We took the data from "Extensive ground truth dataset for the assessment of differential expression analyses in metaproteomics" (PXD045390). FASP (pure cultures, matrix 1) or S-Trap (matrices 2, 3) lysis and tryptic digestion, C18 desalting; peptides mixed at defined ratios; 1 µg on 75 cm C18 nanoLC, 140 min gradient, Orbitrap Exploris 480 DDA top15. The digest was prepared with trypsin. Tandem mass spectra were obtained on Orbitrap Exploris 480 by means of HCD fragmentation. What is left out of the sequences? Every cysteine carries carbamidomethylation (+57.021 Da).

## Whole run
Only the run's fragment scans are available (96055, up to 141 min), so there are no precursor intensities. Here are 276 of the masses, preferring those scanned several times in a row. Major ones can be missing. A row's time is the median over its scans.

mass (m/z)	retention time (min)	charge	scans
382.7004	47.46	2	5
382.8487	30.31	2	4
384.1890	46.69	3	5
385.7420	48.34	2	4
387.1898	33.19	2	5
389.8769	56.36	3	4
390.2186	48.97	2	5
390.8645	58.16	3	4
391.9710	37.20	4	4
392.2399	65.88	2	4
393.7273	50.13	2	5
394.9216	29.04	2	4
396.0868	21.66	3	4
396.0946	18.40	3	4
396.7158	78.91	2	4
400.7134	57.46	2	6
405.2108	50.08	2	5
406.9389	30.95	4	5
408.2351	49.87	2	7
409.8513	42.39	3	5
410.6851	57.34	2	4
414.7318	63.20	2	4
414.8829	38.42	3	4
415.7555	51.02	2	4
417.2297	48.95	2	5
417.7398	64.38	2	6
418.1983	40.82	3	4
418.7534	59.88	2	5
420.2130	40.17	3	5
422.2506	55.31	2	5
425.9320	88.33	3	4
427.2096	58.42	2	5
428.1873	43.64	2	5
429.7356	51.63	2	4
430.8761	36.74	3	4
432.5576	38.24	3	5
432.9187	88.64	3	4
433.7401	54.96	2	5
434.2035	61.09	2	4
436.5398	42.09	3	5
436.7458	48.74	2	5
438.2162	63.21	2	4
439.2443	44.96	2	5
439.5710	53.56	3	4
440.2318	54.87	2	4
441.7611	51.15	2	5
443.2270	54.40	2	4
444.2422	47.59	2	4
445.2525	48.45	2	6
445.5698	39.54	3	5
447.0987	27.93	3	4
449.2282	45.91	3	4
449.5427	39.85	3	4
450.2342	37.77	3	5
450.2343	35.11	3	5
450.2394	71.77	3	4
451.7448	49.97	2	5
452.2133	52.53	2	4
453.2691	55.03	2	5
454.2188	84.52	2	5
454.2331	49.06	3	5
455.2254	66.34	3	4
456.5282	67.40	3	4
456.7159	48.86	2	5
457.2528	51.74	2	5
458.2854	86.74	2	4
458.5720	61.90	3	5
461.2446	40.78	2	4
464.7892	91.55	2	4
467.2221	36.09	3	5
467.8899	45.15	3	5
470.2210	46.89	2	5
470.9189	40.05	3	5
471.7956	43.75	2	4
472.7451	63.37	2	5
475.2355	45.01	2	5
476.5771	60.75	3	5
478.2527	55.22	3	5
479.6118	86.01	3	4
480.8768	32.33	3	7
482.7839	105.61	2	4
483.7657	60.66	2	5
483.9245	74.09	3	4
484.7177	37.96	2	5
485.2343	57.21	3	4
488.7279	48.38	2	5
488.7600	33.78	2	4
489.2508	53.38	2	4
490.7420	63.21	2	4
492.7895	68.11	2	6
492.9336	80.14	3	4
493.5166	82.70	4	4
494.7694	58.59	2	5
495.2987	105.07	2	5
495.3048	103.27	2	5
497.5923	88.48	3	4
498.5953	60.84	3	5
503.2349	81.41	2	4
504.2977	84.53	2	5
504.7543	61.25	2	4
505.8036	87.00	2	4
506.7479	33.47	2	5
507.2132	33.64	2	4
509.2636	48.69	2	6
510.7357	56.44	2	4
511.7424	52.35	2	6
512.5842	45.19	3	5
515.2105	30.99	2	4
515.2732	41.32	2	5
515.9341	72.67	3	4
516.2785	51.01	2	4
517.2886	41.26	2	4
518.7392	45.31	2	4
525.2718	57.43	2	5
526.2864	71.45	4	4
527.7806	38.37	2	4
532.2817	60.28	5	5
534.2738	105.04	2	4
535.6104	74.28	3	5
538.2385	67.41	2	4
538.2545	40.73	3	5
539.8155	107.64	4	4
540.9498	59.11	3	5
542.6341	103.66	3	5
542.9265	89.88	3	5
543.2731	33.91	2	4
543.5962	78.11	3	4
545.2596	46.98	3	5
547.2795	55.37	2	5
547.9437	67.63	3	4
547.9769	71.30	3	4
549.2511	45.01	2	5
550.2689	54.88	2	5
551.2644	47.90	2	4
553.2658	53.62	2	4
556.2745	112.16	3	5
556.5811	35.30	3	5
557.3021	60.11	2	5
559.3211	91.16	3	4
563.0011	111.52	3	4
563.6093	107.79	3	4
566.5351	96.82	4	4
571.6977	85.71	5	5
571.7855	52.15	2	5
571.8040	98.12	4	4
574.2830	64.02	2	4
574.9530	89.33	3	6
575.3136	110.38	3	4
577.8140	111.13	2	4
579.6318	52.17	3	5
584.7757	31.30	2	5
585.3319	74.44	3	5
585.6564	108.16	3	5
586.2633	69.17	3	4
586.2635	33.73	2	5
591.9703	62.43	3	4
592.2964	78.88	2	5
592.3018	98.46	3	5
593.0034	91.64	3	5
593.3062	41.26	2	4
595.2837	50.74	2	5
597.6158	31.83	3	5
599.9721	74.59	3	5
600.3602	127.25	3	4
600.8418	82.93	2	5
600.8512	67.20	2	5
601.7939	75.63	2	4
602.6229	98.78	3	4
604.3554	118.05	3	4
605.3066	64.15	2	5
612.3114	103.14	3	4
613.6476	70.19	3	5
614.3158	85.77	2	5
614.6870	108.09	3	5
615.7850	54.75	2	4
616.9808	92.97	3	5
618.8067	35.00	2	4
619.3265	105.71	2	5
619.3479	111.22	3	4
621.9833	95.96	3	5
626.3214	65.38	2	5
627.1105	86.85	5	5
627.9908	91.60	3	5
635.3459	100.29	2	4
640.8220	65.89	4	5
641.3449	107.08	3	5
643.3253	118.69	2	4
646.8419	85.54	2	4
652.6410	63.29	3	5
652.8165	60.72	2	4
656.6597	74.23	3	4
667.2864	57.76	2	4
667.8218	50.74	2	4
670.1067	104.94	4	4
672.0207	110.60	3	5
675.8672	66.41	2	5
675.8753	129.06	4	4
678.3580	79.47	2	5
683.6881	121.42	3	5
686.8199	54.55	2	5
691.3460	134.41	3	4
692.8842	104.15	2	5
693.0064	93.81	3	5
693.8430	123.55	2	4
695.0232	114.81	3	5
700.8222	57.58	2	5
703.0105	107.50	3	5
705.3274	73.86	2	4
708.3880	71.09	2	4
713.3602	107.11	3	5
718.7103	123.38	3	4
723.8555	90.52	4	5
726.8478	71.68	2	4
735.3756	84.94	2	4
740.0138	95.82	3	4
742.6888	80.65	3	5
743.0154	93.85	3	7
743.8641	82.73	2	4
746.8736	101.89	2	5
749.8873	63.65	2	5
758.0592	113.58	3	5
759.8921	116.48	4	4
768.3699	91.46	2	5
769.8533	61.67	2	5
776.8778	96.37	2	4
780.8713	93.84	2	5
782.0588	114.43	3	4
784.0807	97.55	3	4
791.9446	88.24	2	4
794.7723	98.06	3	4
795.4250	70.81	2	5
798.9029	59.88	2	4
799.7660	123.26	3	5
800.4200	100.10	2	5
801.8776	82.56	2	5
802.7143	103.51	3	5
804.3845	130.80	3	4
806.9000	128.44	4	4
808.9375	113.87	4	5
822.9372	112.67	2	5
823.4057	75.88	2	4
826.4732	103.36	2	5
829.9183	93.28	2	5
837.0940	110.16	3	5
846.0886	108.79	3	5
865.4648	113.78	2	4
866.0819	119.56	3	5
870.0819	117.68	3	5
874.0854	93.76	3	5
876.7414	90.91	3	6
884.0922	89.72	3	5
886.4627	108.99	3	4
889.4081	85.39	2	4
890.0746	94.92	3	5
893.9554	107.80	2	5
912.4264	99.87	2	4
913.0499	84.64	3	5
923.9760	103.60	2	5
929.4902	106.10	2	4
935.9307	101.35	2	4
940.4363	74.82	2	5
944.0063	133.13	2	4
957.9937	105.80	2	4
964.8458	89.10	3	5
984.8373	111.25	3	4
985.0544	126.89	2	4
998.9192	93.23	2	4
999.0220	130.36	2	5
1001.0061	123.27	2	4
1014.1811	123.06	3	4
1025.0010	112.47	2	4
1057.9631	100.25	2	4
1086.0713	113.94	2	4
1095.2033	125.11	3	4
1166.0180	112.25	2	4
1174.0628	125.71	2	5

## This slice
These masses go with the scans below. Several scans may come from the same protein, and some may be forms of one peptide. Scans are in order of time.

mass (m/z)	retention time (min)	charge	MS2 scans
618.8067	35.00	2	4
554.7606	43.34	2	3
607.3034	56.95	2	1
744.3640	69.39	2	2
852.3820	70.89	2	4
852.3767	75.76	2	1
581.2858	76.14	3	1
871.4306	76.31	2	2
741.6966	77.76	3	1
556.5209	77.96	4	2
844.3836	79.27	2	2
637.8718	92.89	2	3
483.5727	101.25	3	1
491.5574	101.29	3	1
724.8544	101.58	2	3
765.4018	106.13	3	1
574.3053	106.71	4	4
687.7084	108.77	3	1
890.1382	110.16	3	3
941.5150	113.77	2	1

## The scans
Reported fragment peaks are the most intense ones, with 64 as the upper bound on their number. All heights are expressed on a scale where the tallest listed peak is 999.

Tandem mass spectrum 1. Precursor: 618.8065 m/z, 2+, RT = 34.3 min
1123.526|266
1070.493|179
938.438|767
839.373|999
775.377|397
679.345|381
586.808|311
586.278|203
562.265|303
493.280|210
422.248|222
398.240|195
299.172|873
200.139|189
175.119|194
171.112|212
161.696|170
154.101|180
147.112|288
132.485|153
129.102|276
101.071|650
Match: IGQVCADAM[+15.9949]KK
P(correct): 99%
From: Biotin carboxylase (accC1, Q1MHI3, Rhizobium johnstonii)
Peaks accounted for:
101.071: Q immonium
129.102: y1-H2O
147.112: y1
171.112: b2
299.172: b3
398.240: b4
422.248: y3
493.280: y4
562.265: y10++
586.808: prec-CH4SO++
679.345: y6
775.377: y7-CH4SO
839.373: y7
938.438: y8
1123.526: y10

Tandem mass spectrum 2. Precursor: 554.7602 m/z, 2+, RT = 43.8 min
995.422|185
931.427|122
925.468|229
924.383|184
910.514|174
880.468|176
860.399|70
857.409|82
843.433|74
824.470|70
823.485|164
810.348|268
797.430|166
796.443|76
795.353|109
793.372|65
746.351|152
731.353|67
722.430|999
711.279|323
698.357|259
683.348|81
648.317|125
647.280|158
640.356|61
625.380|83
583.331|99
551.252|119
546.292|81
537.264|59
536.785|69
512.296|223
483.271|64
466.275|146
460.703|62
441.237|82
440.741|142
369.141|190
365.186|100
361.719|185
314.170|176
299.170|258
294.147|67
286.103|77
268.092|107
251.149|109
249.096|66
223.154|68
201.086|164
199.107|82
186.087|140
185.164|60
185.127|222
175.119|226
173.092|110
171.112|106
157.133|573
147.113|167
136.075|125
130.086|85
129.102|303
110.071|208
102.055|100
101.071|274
Relative to scan 1, the neutral mass is about 128.09 Da lighter. The peaks in common include scan 1's b2, b3 and y1. Shifted by that mass: that scan's y3 to 294.147 (y2 here), y4 to 365.186 (y3 here), y6 to 551.252 (y5 here), y7 to 711.279 (y6 here), y8 to 810.348 (y7 here).
Match: IGQVCADAM[+15.9949]K
P(correct): 99%
From: Biotin carboxylase (accC1, Q1MHI3, Rhizobium johnstonii)
Peaks accounted for:
101.071: Q immonium
129.102: y1-H2O
130.086: y1-NH3
147.113: y1
171.112: b2
294.147: y2
299.170: b3
365.186: y3
460.703: y8-H2O++
551.252: y5
647.280: y6-CH4SO
711.279: y6
746.351: y7-CH4SO
810.348: y7
931.427: y9-CH4SO
995.422: y9

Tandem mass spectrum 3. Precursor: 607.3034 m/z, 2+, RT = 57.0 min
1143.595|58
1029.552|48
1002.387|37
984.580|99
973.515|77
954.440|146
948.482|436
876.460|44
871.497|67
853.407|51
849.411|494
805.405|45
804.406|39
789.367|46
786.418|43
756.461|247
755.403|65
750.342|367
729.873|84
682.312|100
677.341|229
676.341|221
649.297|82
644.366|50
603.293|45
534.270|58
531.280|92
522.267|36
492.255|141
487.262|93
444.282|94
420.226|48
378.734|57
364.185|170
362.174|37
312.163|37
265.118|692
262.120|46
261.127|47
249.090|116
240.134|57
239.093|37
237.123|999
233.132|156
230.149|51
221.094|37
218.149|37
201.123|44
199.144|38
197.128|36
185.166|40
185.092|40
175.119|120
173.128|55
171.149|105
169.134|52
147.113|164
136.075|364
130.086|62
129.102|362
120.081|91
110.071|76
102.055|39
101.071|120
Match: not identified
A peptide near this m/z would explain some peaks: TYVVTDNCIK (2+), giving y1 147.113, b2 265.118, b3 364.185, y3 420.226, y4 534.270, y5 649.297, y6 750.342, y7 849.411, y8 948.482

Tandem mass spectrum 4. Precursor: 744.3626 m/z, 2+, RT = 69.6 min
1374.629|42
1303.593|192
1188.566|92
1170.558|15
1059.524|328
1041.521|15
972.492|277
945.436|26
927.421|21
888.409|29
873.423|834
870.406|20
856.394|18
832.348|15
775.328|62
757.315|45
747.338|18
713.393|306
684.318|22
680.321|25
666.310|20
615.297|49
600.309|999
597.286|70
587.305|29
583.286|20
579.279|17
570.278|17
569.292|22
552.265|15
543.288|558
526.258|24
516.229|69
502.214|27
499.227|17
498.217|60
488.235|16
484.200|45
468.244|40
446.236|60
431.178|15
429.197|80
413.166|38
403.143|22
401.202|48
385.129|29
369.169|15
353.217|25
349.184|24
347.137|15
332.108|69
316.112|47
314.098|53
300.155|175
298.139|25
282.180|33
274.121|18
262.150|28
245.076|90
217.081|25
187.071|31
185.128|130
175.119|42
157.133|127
Match: LADESVCIGPPSSR
P(correct): 99%
From: Biotin carboxylase (accC1, Q1MHI3, Rhizobium johnstonii)
Peaks accounted for:
157.133: a2
175.119: y1
185.128: b2
187.071: internal-AD
217.081: internal-ES
245.076: internal-DE
262.150: y2
274.121: internal-CI
300.155: b3
314.098: internal-DES-H2O
316.112: internal-ADE
332.108: internal-DES
347.137: internal-SVC
349.184: y3
401.202: a4
403.143: internal-ADES
429.197: b4
431.178: internal-DESV
446.236: y4
488.235: a5
498.217: b5-H2O
516.229: b5
526.258: y5-NH3
543.288: y5
583.286: y6-NH3
587.305: a6
597.286: b6-H2O
600.309: y6
615.297: b6
713.393: y7
747.338: a7
757.315: b7-H2O
775.328: b7
856.394: y8-NH3
870.406: b8-H2O
873.423: y8
888.409: b8
927.421: b9-H2O
945.436: b9
972.492: y9
1041.521: y10-H2O
1059.524: y10
1170.558: y11-H2O
1188.566: y11
1303.593: y12
1374.629: y13

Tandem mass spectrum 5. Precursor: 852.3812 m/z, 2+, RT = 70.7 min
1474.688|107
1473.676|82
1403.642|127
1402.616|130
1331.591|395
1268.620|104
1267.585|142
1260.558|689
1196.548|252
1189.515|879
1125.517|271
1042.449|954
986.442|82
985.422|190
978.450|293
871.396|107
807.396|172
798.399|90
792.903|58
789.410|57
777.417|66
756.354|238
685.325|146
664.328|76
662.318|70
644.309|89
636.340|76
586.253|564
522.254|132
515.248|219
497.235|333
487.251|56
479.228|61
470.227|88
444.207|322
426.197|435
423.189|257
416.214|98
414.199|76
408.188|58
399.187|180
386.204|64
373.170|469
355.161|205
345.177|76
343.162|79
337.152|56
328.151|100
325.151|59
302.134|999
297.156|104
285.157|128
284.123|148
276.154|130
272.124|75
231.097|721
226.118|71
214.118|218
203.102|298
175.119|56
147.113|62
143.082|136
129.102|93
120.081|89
Match: TEAAAAFGNDAVYM[+15.9949]EK
P(correct): 99%
From: Biotin carboxylase (accC1, Q1MHI3, Rhizobium johnstonii)
Peaks accounted for:
120.081: F immonium
129.102: y1-H2O
143.082: internal-AA
147.113: y1
203.102: a2
214.118: internal-AAA
231.097: b2
272.124: internal-EAA
276.154: y2
284.123: b3-H2O
285.157: internal-AAAA
302.134: b3
343.162: internal-EAAA
345.177: a4
355.161: b4-H2O
373.170: b4
416.214: a5
423.189: y3
426.197: b5-H2O
444.207: b5
487.251: a6
497.235: b6-H2O
515.248: b6
522.254: y4-CH4SO
586.253: y4
644.309: b7-H2O
662.318: b7
685.325: y5
756.354: y6
978.450: y9-CH4SO
985.422: y8
1042.449: y9
1125.517: y10-CH4SO
1189.515: y10
1196.548: y11-CH4SO
1260.558: y11
1267.585: y12-CH4SO
1331.591: y12
1402.616: y13
1473.676: y14
1474.688: y14 13C

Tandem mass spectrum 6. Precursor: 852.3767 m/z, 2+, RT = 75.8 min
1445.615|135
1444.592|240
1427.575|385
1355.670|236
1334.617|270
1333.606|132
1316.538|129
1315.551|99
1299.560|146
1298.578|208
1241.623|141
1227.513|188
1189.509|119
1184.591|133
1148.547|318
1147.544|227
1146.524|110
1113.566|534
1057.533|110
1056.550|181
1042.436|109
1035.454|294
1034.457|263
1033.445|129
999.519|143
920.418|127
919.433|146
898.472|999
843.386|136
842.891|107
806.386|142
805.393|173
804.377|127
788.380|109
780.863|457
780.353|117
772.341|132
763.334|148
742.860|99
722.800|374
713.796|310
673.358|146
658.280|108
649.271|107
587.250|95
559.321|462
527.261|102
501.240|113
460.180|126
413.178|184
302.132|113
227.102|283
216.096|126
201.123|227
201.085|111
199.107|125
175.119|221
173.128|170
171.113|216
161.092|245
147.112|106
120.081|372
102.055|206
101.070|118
Same precursor as scan 5, but 5 min later. The peaks in common include that scan's b3, y1, y9 and y10.
Match: TEAAAAFGNDAVYM[+15.9949]EK
P(correct): 90%
From: Biotin carboxylase (accC1, Q1MHI3, Rhizobium johnstonii)
Peaks accounted for:
102.055: E immonium
120.081: F immonium
147.112: y1
302.132: b3
843.386: prec-H2O++
1042.436: y9
1189.509: y10
Likely interfering peptide: SLFGGGAGGTPQNPSSLR (2+), giving y1 175.119, b2 201.123, y5 559.321, y8 898.472, y9 999.519, y10 1056.550, y11 1113.566, y13 1241.623, y15 1355.670

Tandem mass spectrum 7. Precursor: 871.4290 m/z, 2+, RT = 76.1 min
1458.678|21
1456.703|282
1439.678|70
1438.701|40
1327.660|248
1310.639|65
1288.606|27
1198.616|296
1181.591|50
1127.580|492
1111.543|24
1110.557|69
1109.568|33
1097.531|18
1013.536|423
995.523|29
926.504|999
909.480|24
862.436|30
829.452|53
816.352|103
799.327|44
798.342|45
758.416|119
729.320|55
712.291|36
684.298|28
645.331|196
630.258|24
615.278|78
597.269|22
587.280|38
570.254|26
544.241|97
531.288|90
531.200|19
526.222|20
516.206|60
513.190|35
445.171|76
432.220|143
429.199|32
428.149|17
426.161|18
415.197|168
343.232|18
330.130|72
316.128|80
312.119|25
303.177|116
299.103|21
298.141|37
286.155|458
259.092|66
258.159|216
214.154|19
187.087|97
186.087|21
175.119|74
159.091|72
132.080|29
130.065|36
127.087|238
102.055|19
Match: VWEEANSPALNVEQR
P(correct): 99%
From: Biotin carboxylase (accC1, Q1MHI3, Rhizobium johnstonii)
Peaks accounted for:
102.055: E immonium
159.091: W immonium
175.119: y1
186.087: internal-AN
258.159: a2
259.092: internal-EE
286.155: b2
303.177: y2
312.119: internal-EEA-H2O
316.128: internal-WE
330.130: internal-EEA
415.197: b3
432.220: y3
445.171: internal-WEE
516.206: internal-WEEA
531.288: y4
544.241: b4
587.280: a5
597.269: b5-H2O
615.278: b5
645.331: y5
712.291: b6-NH3
729.320: b6
758.416: y6
798.342: b7-H2O
799.327: b7-NH3
816.352: b7
829.452: y7
909.480: y8-NH3
926.504: y8
995.523: y9-H2O
1013.536: y9
1097.531: b10
1109.568: y10-H2O
1110.557: y10-NH3
1127.580: y10
1181.591: y11-NH3
1198.616: y11
1310.639: b12
1327.660: y12
1438.701: y13-H2O
1439.678: b13
1456.703: y13

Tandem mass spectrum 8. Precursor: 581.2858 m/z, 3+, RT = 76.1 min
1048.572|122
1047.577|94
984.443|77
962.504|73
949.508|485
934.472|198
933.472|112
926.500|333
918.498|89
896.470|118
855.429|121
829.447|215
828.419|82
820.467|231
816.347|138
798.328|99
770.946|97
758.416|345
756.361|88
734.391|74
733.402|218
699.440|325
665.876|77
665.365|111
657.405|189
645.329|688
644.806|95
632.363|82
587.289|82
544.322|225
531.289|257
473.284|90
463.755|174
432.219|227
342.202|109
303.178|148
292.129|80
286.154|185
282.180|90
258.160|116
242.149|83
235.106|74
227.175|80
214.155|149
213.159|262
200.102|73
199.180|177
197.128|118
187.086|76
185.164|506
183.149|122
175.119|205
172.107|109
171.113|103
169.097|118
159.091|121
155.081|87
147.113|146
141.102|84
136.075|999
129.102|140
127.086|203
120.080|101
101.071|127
The same neutral mass as scan 7, at another charge and at about the same time. Recurring here: that scan's y1, y2, y3, y4, y5, y6, y7 and y8.
Match: VWEEANSPALNVEQR
P(correct): 99%
From: Biotin carboxylase (accC1, Q1MHI3, Rhizobium johnstonii)
Peaks accounted for:
101.071: Q immonium
159.091: W immonium
175.119: y1
258.160: a2
282.180: internal-PAL
286.154: b2
303.178: y2
432.219: y3
463.755: y8++
531.289: y4
645.329: y5
758.416: y6
798.328: b7-H2O
816.347: b7
829.447: y7
926.500: y8
984.443: b9
Likely interfering peptide: IVEYLAVQAR (2+), giving b2 213.159, b3 342.202, y4 473.284, y5 544.322, y6 657.405, y7 820.467, y8 949.508, y9 1048.572

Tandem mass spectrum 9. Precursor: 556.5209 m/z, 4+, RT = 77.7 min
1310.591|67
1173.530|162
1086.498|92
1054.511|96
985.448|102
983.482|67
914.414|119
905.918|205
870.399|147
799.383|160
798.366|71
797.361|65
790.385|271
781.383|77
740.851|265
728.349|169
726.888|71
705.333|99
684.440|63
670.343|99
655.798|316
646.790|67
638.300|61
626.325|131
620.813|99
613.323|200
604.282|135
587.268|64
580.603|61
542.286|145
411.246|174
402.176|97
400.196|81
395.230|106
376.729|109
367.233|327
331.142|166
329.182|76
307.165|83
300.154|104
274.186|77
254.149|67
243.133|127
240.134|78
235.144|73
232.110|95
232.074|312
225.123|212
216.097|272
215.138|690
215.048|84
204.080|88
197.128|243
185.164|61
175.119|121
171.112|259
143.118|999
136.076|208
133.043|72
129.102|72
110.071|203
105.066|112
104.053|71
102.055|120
Match: ELGIACVAVHSTADADAMHVR
P(correct): 99%
From: Biotin carboxylase (accC1, Q1MHI3, Rhizobium johnstonii)
Peaks accounted for:
102.055: a1
104.053: M immonium
110.071: H immonium
133.043: C(cam) immonium
143.118: internal-LG-CO
171.112: internal-LG
175.119: y1
204.080: internal-AC-CO
215.138: a2
225.123: b2-H2O
232.074: internal-AC
243.133: b2
274.186: y2
300.154: b3
307.165: y5++
331.142: internal-ACV
395.230: b4-H2O
400.196: y7++
411.246: y3
542.286: y4
580.603: y16+++
587.268: y11++
604.282: y17+++
613.323: y5
646.790: y12-H2O++
655.798: y12++
705.333: y13++
728.349: y6
740.851: y14++
781.383: y7-H2O
790.385: y15++
799.383: y7
870.399: y16++
905.918: y17++
914.414: y8
985.448: y9
1086.498: y10
1173.530: y11
1310.591: y12

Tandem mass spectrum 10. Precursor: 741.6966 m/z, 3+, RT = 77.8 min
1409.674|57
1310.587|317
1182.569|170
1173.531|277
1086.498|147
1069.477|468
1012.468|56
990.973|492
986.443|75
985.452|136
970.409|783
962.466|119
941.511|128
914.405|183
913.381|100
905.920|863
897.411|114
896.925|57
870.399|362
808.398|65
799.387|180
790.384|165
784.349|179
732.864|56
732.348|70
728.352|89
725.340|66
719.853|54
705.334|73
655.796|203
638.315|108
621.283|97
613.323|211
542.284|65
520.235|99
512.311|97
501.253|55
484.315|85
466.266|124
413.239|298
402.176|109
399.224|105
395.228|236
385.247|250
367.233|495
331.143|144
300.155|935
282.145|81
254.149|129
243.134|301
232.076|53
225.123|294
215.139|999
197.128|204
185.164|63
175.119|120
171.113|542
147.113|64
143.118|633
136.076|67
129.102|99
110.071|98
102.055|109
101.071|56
Same neutral mass as scan 9, in a different charge state and at about the same time. Recurring here: scan 9's y10, y11, y12, y12++, y13++, y15++, y16++ and y17++.
Match: ELGIACVAVHSTADADAMHVR
P(correct): 99%
From: Biotin carboxylase (accC1, Q1MHI3, Rhizobium johnstonii)
Peaks accounted for:
102.055: a1
110.071: H immonium
175.119: y1
215.139: a2
225.123: b2-H2O
232.076: internal-AC
243.134: b2
282.145: b3-H2O
300.155: b3
331.143: internal-ACV
385.247: a4
395.228: b4-H2O
413.239: b4
466.266: b5-H2O
542.284: y4
613.323: y5
655.796: y12++
705.334: y13++
728.352: y6
790.384: y15++
799.387: y7
870.399: y16++
897.411: y17-NH3++
905.920: y17++
914.405: y8
962.466: y18++
985.452: y9
990.973: y19++
1069.477: y10-NH3
1086.498: y10
1173.531: y11
1310.587: y12
Likely interfering peptide: GLEIVGEYTSGNDK (2+), giving y1 147.113, b2 171.113, b5 512.311, y5 520.235, y6 621.283, y7 784.349, y9 970.409, y11 1182.569

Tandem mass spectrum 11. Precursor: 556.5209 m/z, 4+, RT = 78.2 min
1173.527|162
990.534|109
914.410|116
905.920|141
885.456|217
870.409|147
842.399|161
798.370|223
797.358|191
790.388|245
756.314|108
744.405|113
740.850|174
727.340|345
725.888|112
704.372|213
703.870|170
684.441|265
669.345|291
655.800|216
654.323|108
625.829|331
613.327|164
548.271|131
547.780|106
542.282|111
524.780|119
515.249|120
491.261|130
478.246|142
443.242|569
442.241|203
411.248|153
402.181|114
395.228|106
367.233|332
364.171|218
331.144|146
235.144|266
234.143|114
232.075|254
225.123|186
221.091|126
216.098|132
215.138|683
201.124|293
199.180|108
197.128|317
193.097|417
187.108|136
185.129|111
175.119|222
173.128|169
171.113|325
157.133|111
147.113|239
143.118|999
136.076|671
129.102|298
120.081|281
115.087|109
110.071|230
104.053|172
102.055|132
Same precursor as scan 9 and at about the same time. Shared peaks include that scan's y5, y8, y11, y12++, y14++, y15++, y16++ and y17++.
Match: ELGIACVAVHSTADADAMHVR
P(correct): 99%
From: Biotin carboxylase (accC1, Q1MHI3, Rhizobium johnstonii)
Peaks accounted for:
102.055: a1
104.053: M immonium
110.071: H immonium
175.119: y1
215.138: a2
225.123: b2-H2O
331.144: internal-ACV
395.228: b4-H2O
402.181: internal-GIAC
411.248: y3
542.282: y4
613.327: y5
655.800: y12++
740.850: y14++
790.388: y15++
870.409: y16++
905.920: y17++
914.410: y8
1173.527: y11

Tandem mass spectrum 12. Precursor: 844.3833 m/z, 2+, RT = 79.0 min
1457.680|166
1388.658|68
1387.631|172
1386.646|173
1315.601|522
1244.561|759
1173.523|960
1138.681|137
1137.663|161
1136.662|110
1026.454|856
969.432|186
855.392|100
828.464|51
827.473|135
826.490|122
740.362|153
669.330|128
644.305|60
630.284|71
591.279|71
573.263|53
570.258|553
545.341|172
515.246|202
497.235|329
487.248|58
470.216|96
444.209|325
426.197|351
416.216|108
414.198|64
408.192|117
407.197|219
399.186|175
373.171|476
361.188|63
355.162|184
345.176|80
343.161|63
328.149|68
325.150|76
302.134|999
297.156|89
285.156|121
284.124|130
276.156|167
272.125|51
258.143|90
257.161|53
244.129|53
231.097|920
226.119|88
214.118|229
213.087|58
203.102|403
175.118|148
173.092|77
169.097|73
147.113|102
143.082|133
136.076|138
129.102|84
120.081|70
Compared with scan 6, this peptide measures about 15.99 Da lighter. The peaks in common include that scan's b3 and y1. Shifted by that mass: that scan's y9 to 1026.454, y10 to 1173.523.
Match: TEAAAAFGNDAVYMEK
P(correct): 99%
From: Biotin carboxylase (accC1, Q1MHI3, Rhizobium johnstonii)
Peaks accounted for:
120.081: F immonium
129.102: y1-H2O
136.076: Y immonium
143.082: internal-AA
147.113: y1
203.102: a2
213.087: b2-H2O
214.118: internal-AAA
231.097: b2
258.143: y2-H2O
272.125: internal-EAA
276.156: y2
284.124: b3-H2O
285.156: internal-AAAA
302.134: b3
343.161: internal-EAAA
345.176: a4
355.162: b4-H2O
361.188: internal-AAAF
373.171: b4
407.197: y3
416.216: a5
426.197: b5-H2O
444.209: b5
487.248: a6
497.235: b6-H2O
515.246: b6
570.258: y4
644.305: b7-H2O
669.330: y5
740.362: y6
855.392: y7
969.432: y8
1026.454: y9
1173.523: y10
1244.561: y11
1315.601: y12
1386.646: y13
1457.680: y14

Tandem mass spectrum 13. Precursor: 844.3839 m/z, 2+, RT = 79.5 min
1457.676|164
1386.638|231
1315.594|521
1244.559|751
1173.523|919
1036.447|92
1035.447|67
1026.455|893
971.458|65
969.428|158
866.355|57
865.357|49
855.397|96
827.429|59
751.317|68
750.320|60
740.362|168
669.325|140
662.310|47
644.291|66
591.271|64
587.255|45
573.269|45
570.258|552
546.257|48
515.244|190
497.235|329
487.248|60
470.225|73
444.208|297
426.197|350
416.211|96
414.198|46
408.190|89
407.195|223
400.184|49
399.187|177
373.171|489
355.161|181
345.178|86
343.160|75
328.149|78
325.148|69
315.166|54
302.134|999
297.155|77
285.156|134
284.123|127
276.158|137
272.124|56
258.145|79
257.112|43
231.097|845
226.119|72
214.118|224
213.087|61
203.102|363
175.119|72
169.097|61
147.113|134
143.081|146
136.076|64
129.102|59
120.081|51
The same precursor as scan 12 and at about the same time. The peaks in common include that scan's y7, y8, y9, y10, y11, y12, y13 and y14.
Match: TEAAAAFGNDAVYMEK
P(correct): 99%
From: Biotin carboxylase (accC1, Q1MHI3, Rhizobium johnstonii)
Peaks accounted for:
120.081: F immonium
129.102: y1-H2O
136.076: Y immonium
143.081: internal-AA
147.113: y1
203.102: a2
213.087: b2-H2O
214.118: internal-AAA
231.097: b2
258.145: y2-H2O
272.124: internal-EAA
276.158: y2
284.123: b3-H2O
285.156: internal-AAAA
302.134: b3
343.160: internal-EAAA
345.178: a4
355.161: b4-H2O
373.171: b4
400.184: internal-NDAV
407.195: y3
416.211: a5
426.197: b5-H2O
444.208: b5
487.248: a6
497.235: b6-H2O
515.244: b6
570.258: y4
662.310: b7
669.325: y5
740.362: y6
855.397: y7
969.428: y8
1026.455: y9
1173.523: y10
1244.559: y11
1315.594: y12
1386.638: y13
1457.676: y14

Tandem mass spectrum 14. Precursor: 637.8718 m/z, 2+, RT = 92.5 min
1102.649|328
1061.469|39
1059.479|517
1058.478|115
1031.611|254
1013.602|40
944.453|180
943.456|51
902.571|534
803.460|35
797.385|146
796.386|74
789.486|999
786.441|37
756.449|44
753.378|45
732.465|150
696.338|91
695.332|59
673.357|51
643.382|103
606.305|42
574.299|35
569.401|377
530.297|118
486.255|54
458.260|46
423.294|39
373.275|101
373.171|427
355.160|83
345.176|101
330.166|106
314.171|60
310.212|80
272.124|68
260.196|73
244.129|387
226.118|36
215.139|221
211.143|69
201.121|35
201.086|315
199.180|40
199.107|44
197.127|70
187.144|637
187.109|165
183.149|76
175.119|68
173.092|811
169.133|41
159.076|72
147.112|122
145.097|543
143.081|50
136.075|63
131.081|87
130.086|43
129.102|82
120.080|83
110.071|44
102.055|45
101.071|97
Match: TAAEIGYPVLIK
P(correct): 99%
From: Biotin carboxylase (accC1, Q1MHI3, Rhizobium johnstonii)
Peaks accounted for:
102.055: E immonium
129.102: y1-H2O
130.086: y1-NH3
136.075: Y immonium
143.081: internal-AA
145.097: a2
147.112: y1
169.133: internal-PV-CO
173.092: b2
197.127: internal-PV
201.086: internal-AE
226.118: b3-H2O
244.129: b3
260.196: y2
272.124: internal-AAE
310.212: internal-PVL
314.171: internal-AEI
345.176: a4
355.160: b4-H2O
373.171: b4
423.294: internal-PVLI
458.260: a5
486.255: b5
569.401: y5
732.465: y6
789.486: y7
902.571: y8
1013.602: y9-H2O
1031.611: y9
1102.649: y10
Likely interfering peptide: TLDFTYDIER (2+), giving y1 175.119, b2 215.139, b3 330.166, y5 695.332, y6 796.386, y7 943.456, y8 1058.478

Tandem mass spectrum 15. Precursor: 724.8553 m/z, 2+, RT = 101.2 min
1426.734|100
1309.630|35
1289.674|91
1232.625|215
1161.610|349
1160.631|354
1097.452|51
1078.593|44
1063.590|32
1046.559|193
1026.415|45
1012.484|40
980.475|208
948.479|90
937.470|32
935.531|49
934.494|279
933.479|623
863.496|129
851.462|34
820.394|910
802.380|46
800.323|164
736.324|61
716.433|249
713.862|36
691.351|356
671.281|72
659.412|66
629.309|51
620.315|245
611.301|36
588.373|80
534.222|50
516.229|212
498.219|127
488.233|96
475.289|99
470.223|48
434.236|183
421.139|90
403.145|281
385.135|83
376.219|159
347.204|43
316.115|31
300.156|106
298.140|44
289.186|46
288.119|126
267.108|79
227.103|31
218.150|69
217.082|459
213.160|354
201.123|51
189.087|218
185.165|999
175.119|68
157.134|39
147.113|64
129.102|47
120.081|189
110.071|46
Match: SEADLIEAWSTAR
P(correct): 99%
From: Biotin carboxylase (accC1, Q1MHI3, Rhizobium johnstonii)
Peaks accounted for:
175.119: y1
189.087: a2
217.082: b2
288.119: b3
300.156: internal-ADL
316.115: internal-EAD
347.204: y3
385.135: b4-H2O
403.145: b4
434.236: y4
488.233: a5
498.219: b5-H2O
516.229: b5
611.301: b6-H2O
620.315: y5
629.309: b6
691.351: y6
802.380: y7-H2O
820.394: y7
933.479: y8
1046.559: y9
1232.625: y11
Likely interfering peptide: VLSDM[+15.9949]AIHEPEAFGALVSAAK (3+), giving y1 147.113, b2 213.160, y2 218.150, y3 289.186, y4 376.219, y5 475.289, y6 588.373, y7 659.412, y8 716.433, y9 863.496, y12 1160.631, y13 1289.674, y14 1426.734

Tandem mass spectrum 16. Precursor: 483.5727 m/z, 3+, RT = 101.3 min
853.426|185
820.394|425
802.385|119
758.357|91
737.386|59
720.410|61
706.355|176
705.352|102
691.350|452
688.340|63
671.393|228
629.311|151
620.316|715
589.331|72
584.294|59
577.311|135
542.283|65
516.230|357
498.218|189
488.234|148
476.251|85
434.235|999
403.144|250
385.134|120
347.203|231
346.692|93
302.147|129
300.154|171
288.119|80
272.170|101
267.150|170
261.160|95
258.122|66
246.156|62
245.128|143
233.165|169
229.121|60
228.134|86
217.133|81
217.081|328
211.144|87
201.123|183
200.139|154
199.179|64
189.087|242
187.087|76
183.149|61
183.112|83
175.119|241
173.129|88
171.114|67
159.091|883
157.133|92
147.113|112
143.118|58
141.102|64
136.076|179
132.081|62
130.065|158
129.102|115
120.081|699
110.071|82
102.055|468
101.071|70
Same neutral mass as scan 15, at another charge and at about the same time. Shared peaks include scan 15's b5, b6, y1, y3, y4, y5, y6 and y7.
Match: SEADLIEAWSTAR
P(correct): 99%
From: Biotin carboxylase (accC1, Q1MHI3, Rhizobium johnstonii)
Peaks accounted for:
102.055: E immonium
159.091: W immonium
175.119: y1
189.087: a2
217.081: b2
246.156: y2
258.122: internal-AW
288.119: b3
300.154: internal-ADL
302.147: y5-NH3++
347.203: y3
385.134: b4-H2O
403.144: b4
434.235: y4
488.234: a5
498.218: b5-H2O
516.230: b5
620.316: y5
629.311: b6
691.350: y6
758.357: b7
802.385: y7-H2O
820.394: y7

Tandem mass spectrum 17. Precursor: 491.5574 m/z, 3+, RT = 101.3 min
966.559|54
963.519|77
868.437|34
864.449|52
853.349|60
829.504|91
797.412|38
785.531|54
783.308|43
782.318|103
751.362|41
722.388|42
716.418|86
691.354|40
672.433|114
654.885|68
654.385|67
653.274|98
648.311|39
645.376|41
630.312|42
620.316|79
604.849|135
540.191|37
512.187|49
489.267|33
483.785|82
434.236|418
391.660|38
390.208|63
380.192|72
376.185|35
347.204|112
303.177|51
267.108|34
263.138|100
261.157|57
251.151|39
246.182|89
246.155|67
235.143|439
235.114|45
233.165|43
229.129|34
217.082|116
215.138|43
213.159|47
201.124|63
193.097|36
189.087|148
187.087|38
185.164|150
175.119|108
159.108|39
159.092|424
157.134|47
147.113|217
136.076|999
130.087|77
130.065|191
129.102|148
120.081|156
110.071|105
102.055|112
Against scan 16, the neutral mass is about 23.95 Da heavier. Shared peaks include that scan's b2, y1, y2, y3, y4, y5 and y6. Shifted by that mass: that scan's b5 to 540.191, b6 to 653.274, b7 to 782.318.
Match: SEADLIEAWSTAR + an aluminium ion in place of three protons (+23.958 Da) (site open)
P(correct): 90%
From: Biotin carboxylase (accC1, Q1MHI3, Rhizobium johnstonii)
Peaks accounted for:
102.055: E immonium
159.092: W immonium
175.119: y1
189.087: a2
217.082: b2
229.129: y2-NH3
246.155: y2
347.204: y3
434.236: y4
540.191: b5
620.316: y5
653.274: b6
691.354: y6
782.318: b7
853.349: b8

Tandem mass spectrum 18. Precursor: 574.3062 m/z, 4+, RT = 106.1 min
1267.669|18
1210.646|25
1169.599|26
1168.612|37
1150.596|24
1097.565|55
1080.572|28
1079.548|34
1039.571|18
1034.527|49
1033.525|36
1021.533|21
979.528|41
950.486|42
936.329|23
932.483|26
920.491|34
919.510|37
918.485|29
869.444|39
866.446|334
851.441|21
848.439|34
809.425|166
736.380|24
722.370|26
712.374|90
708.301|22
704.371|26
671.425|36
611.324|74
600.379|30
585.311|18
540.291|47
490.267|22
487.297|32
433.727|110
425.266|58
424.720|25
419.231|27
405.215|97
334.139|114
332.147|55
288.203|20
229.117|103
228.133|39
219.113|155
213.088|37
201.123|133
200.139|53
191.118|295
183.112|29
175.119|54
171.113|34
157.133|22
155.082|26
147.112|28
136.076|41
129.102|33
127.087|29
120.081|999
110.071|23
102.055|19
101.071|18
Match: FADILEAHGITFIGPTADHIR
P(correct): 99%
From: Biotin carboxylase (accC1, Q1MHI3, Rhizobium johnstonii)
Peaks accounted for:
102.055: E immonium
110.071: H immonium
120.081: F immonium
127.087: internal-GP-CO
155.082: internal-GP
171.113: internal-GI
175.119: y1
191.118: a2
201.123: internal-DI-CO
219.113: b2
229.117: internal-DI
288.203: y2
334.139: b3
405.215: y7++
419.231: internal-GITF
424.720: y8-H2O++
425.266: y3
433.727: y8++
490.267: y9++
540.291: y4
611.324: y5
712.374: y6
809.425: y7
848.439: y8-H2O
866.446: y8
979.528: y9
1150.596: b11-H2O
1168.612: b11

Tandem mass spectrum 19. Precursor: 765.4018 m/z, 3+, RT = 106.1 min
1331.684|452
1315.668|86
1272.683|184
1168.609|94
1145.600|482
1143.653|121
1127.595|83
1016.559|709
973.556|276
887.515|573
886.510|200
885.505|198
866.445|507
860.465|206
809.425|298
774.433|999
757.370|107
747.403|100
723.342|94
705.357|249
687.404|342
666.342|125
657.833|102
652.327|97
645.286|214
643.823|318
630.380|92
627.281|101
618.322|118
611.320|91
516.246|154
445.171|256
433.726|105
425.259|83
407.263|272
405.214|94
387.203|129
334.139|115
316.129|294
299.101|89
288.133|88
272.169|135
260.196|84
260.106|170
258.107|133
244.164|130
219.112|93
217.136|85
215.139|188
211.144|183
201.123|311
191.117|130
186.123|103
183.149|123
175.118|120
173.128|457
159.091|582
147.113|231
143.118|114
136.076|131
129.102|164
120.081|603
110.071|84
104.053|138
The same neutral mass as scan 18, in a different charge state and at about the same time. Recurring here: scan 18's b11, y1, y3, y5, y7, y7++, y8 and y8++.
Match: FADILEAHGITFIGPTADHIR
P(correct): 90%
From: Biotin carboxylase (accC1, Q1MHI3, Rhizobium johnstonii)
Peaks accounted for:
110.071: H immonium
120.081: F immonium
175.118: y1
191.117: a2
219.112: b2
316.129: b3-H2O
334.139: b3
405.214: y7++
425.259: y3
433.726: y8++
611.320: y5
809.425: y7
866.445: y8
1168.609: b11
1315.668: b12

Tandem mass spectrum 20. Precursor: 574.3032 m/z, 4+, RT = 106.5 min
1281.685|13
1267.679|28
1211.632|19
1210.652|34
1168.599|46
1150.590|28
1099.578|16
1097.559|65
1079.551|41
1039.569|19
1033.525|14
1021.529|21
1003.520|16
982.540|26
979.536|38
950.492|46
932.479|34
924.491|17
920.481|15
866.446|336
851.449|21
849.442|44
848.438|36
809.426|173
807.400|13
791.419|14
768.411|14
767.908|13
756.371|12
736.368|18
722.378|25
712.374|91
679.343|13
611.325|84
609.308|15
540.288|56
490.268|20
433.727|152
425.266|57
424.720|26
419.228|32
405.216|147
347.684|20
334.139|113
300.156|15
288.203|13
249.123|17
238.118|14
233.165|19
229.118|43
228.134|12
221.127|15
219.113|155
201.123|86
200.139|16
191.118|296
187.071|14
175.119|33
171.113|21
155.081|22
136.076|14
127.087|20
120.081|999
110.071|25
The same neutral mass as scan 19, in a different charge state and at about the same time. The peaks in common include scan 19's b11, y1, y3, y5, y7, y7++, y8 and y8++.
Match: FADILEAHGITFIGPTADHIR
P(correct): 99%
From: Biotin carboxylase (accC1, Q1MHI3, Rhizobium johnstonii)
Peaks accounted for:
110.071: H immonium
120.081: F immonium
127.087: internal-GP-CO
155.081: internal-GP
171.113: internal-GI
175.119: y1
187.071: internal-AD
191.118: a2
201.123: internal-DI-CO
219.113: b2
221.127: internal-TF-CO
229.118: internal-DI
249.123: internal-TF
288.203: y2
300.156: internal-ADI
334.139: b3
347.684: y6-H2O++
405.216: y7++
419.228: internal-GITF
424.720: y8-H2O++
425.266: y3
433.727: y8++
490.268: y9++
540.288: y4
611.325: y5
712.374: y6
767.908: y14++
768.411: y14++ 13C
791.419: y7-H2O
809.426: y7
848.438: y8-H2O
866.446: y8
924.491: y17++
979.536: y9
1150.590: b11-H2O
1168.599: b11

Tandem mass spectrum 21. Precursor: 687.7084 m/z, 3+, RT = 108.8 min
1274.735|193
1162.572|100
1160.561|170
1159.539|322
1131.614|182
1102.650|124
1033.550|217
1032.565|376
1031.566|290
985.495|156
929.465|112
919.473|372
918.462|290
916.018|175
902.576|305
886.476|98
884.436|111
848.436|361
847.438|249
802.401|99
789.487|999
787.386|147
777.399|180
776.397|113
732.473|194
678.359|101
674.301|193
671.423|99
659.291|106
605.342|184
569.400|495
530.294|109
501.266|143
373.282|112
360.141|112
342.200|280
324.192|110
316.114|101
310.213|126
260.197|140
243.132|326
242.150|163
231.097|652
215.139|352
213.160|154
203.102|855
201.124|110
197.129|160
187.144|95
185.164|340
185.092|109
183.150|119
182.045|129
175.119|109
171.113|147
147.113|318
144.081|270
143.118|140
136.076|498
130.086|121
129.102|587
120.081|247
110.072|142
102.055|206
Against scan 14, this peptide measures about 786.37 Da heavier. The peaks in common include scan 14's y1, y2, y5, y6, y7, y8 and y10. Moved by the same mass: that scan's b4 to 1159.539 (b11 here).
Match: TEEDALKTAAEIGYPVLIK
P(correct): 99%
From: Biotin carboxylase (accC1, Q1MHI3, Rhizobium johnstonii)
Peaks accounted for:
102.055: E immonium
129.102: y1-H2O
130.086: y1-NH3
136.076: Y immonium
143.118: internal-IG-CO
147.113: y1
171.113: internal-IG
185.164: internal-VL-CO
187.144: y3++
197.129: internal-PV
203.102: a2
213.160: internal-VL
215.139: internal-EI-CO
231.097: b2
243.132: internal-EI
260.197: y2
310.213: internal-PVL
316.114: internal-EDA
360.141: b3
373.282: y3
569.400: y5
659.291: b6
732.473: y6
787.386: b7
789.487: y7
902.576: y8
916.018: y17++
1102.650: y10
1159.539: b11
1274.735: y12

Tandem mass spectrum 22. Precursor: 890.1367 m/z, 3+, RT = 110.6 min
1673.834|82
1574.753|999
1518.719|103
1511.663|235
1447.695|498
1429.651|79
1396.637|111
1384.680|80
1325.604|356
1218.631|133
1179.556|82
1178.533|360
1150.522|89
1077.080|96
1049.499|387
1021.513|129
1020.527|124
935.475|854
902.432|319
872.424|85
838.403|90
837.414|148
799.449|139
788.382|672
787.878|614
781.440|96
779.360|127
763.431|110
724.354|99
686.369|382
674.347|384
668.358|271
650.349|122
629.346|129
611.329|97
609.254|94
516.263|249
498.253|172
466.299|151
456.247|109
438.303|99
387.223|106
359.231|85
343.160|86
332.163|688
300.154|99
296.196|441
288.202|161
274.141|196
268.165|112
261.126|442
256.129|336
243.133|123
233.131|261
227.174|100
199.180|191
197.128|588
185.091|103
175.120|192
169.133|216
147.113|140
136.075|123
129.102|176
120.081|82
Match: TTALELGIPVVPGSDGEVKTEEDALK
P(correct): 90%
From: Biotin carboxylase (accC1, Q1MHI3, Rhizobium johnstonii)
Peaks accounted for:
129.102: y1-H2O
147.113: y1
169.133: internal-PV-CO
185.091: b2-H2O
197.128: internal-PV
243.133: internal-LE
256.129: b3-H2O
268.165: internal-GIP
274.141: b3
296.196: internal-PVV
300.154: internal-ELG
359.231: a4
387.223: b4
498.253: b5-H2O
516.263: b5
611.329: b6-H2O
629.346: b6
668.358: b7-H2O
686.369: b7
779.360: y15-NH3++
781.440: b8-H2O
787.878: y15++
788.382: y15++ 13C
799.449: b8
837.414: y16++
935.475: y18++
1020.527: y20++
1077.080: y21++
1218.631: y11
1574.753: y15
1673.834: y16

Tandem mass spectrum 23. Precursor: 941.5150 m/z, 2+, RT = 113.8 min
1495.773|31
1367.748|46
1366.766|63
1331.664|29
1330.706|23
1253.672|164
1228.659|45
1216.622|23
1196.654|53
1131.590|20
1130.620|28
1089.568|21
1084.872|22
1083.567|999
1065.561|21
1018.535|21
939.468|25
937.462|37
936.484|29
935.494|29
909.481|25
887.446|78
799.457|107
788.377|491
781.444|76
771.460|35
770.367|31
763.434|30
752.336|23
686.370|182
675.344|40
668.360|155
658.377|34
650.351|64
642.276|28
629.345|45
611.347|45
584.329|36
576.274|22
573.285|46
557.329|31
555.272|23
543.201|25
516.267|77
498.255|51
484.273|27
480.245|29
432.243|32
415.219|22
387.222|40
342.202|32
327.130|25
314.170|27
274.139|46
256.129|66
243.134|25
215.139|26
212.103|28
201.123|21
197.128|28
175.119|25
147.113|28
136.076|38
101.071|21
Relative to scan 22, the neutral mass is about 786.37 Da lighter. Recurring here: scan 22's b3, b4, b5, b6, b7, b8 and y1. Shifted by that mass: scan 22's y15 to 788.377 (y8 here), y16 to 887.446 (y9 here).
Match: TTALELGIPVVPGSDGEVK
P(correct): 99%
From: Biotin carboxylase (accC1, Q1MHI3, Rhizobium johnstonii)
Peaks accounted for:
147.113: y1
197.128: internal-PV
215.139: internal-LE-CO
243.134: internal-LE
256.129: b3-H2O
274.139: b3
314.170: internal-ALE
387.222: b4
415.219: y4-NH3
432.243: y4
498.255: b5-H2O
516.267: b5
543.201: internal-PGSDGE
611.347: b6-H2O
629.345: b6
658.377: a7
668.360: b7-H2O
686.370: b7
770.367: y8-H2O
771.460: a8
781.444: b8-H2O
788.377: y8
799.457: b8
887.446: y9
1065.561: y11-H2O
1083.567: y11
1196.654: y12
1253.672: y13
1366.766: y14

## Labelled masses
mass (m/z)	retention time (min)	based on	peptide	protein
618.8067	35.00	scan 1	IGQVCADAM[+15.9949]KK	accC1
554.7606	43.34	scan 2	IGQVCADAM[+15.9949]K	accC1
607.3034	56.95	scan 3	not assigned	-
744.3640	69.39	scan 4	LADESVCIGPPSSR	accC1
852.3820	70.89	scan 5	TEAAAAFGNDAVYM[+15.9949]EK	accC1
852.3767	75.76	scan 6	TEAAAAFGNDAVYM[+15.9949]EK	accC1
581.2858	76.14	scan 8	VWEEANSPALNVEQR	accC1
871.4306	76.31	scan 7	VWEEANSPALNVEQR	accC1
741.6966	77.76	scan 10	ELGIACVAVHSTADADAMHVR	accC1
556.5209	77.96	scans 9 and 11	ELGIACVAVHSTADADAMHVR	accC1
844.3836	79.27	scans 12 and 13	TEAAAAFGNDAVYMEK	accC1
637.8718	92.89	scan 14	TAAEIGYPVLIK	accC1
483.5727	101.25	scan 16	SEADLIEAWSTAR	accC1
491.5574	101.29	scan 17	SEADLIEAWSTAR with an aluminium ion in place of three protons (+23.958 Da) (unlocalised)	accC1
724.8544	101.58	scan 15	SEADLIEAWSTAR	accC1
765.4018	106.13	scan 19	FADILEAHGITFIGPTADHIR	accC1
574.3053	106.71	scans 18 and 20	FADILEAHGITFIGPTADHIR	accC1
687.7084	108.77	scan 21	TEEDALKTAAEIGYPVLIK	accC1
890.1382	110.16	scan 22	TTALELGIPVVPGSDGEVKTEEDALK	accC1
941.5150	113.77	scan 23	TTALELGIPVVPGSDGEVK	accC1

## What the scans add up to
- Scans 1, 2, 4, 5, 6, 7, 8, 9, 10, 11, 12, 13, 14, 15, 16, 17, 18, 19, 20, 21, 22 and 23: 12 peptides of Biotin carboxylase (accC1, Q1MHI3, Rhizobium johnstonii). These scans cover residues 25-59, 93-113, 123-160, 175-203, 240-254 and 257-267 of its 451 residues.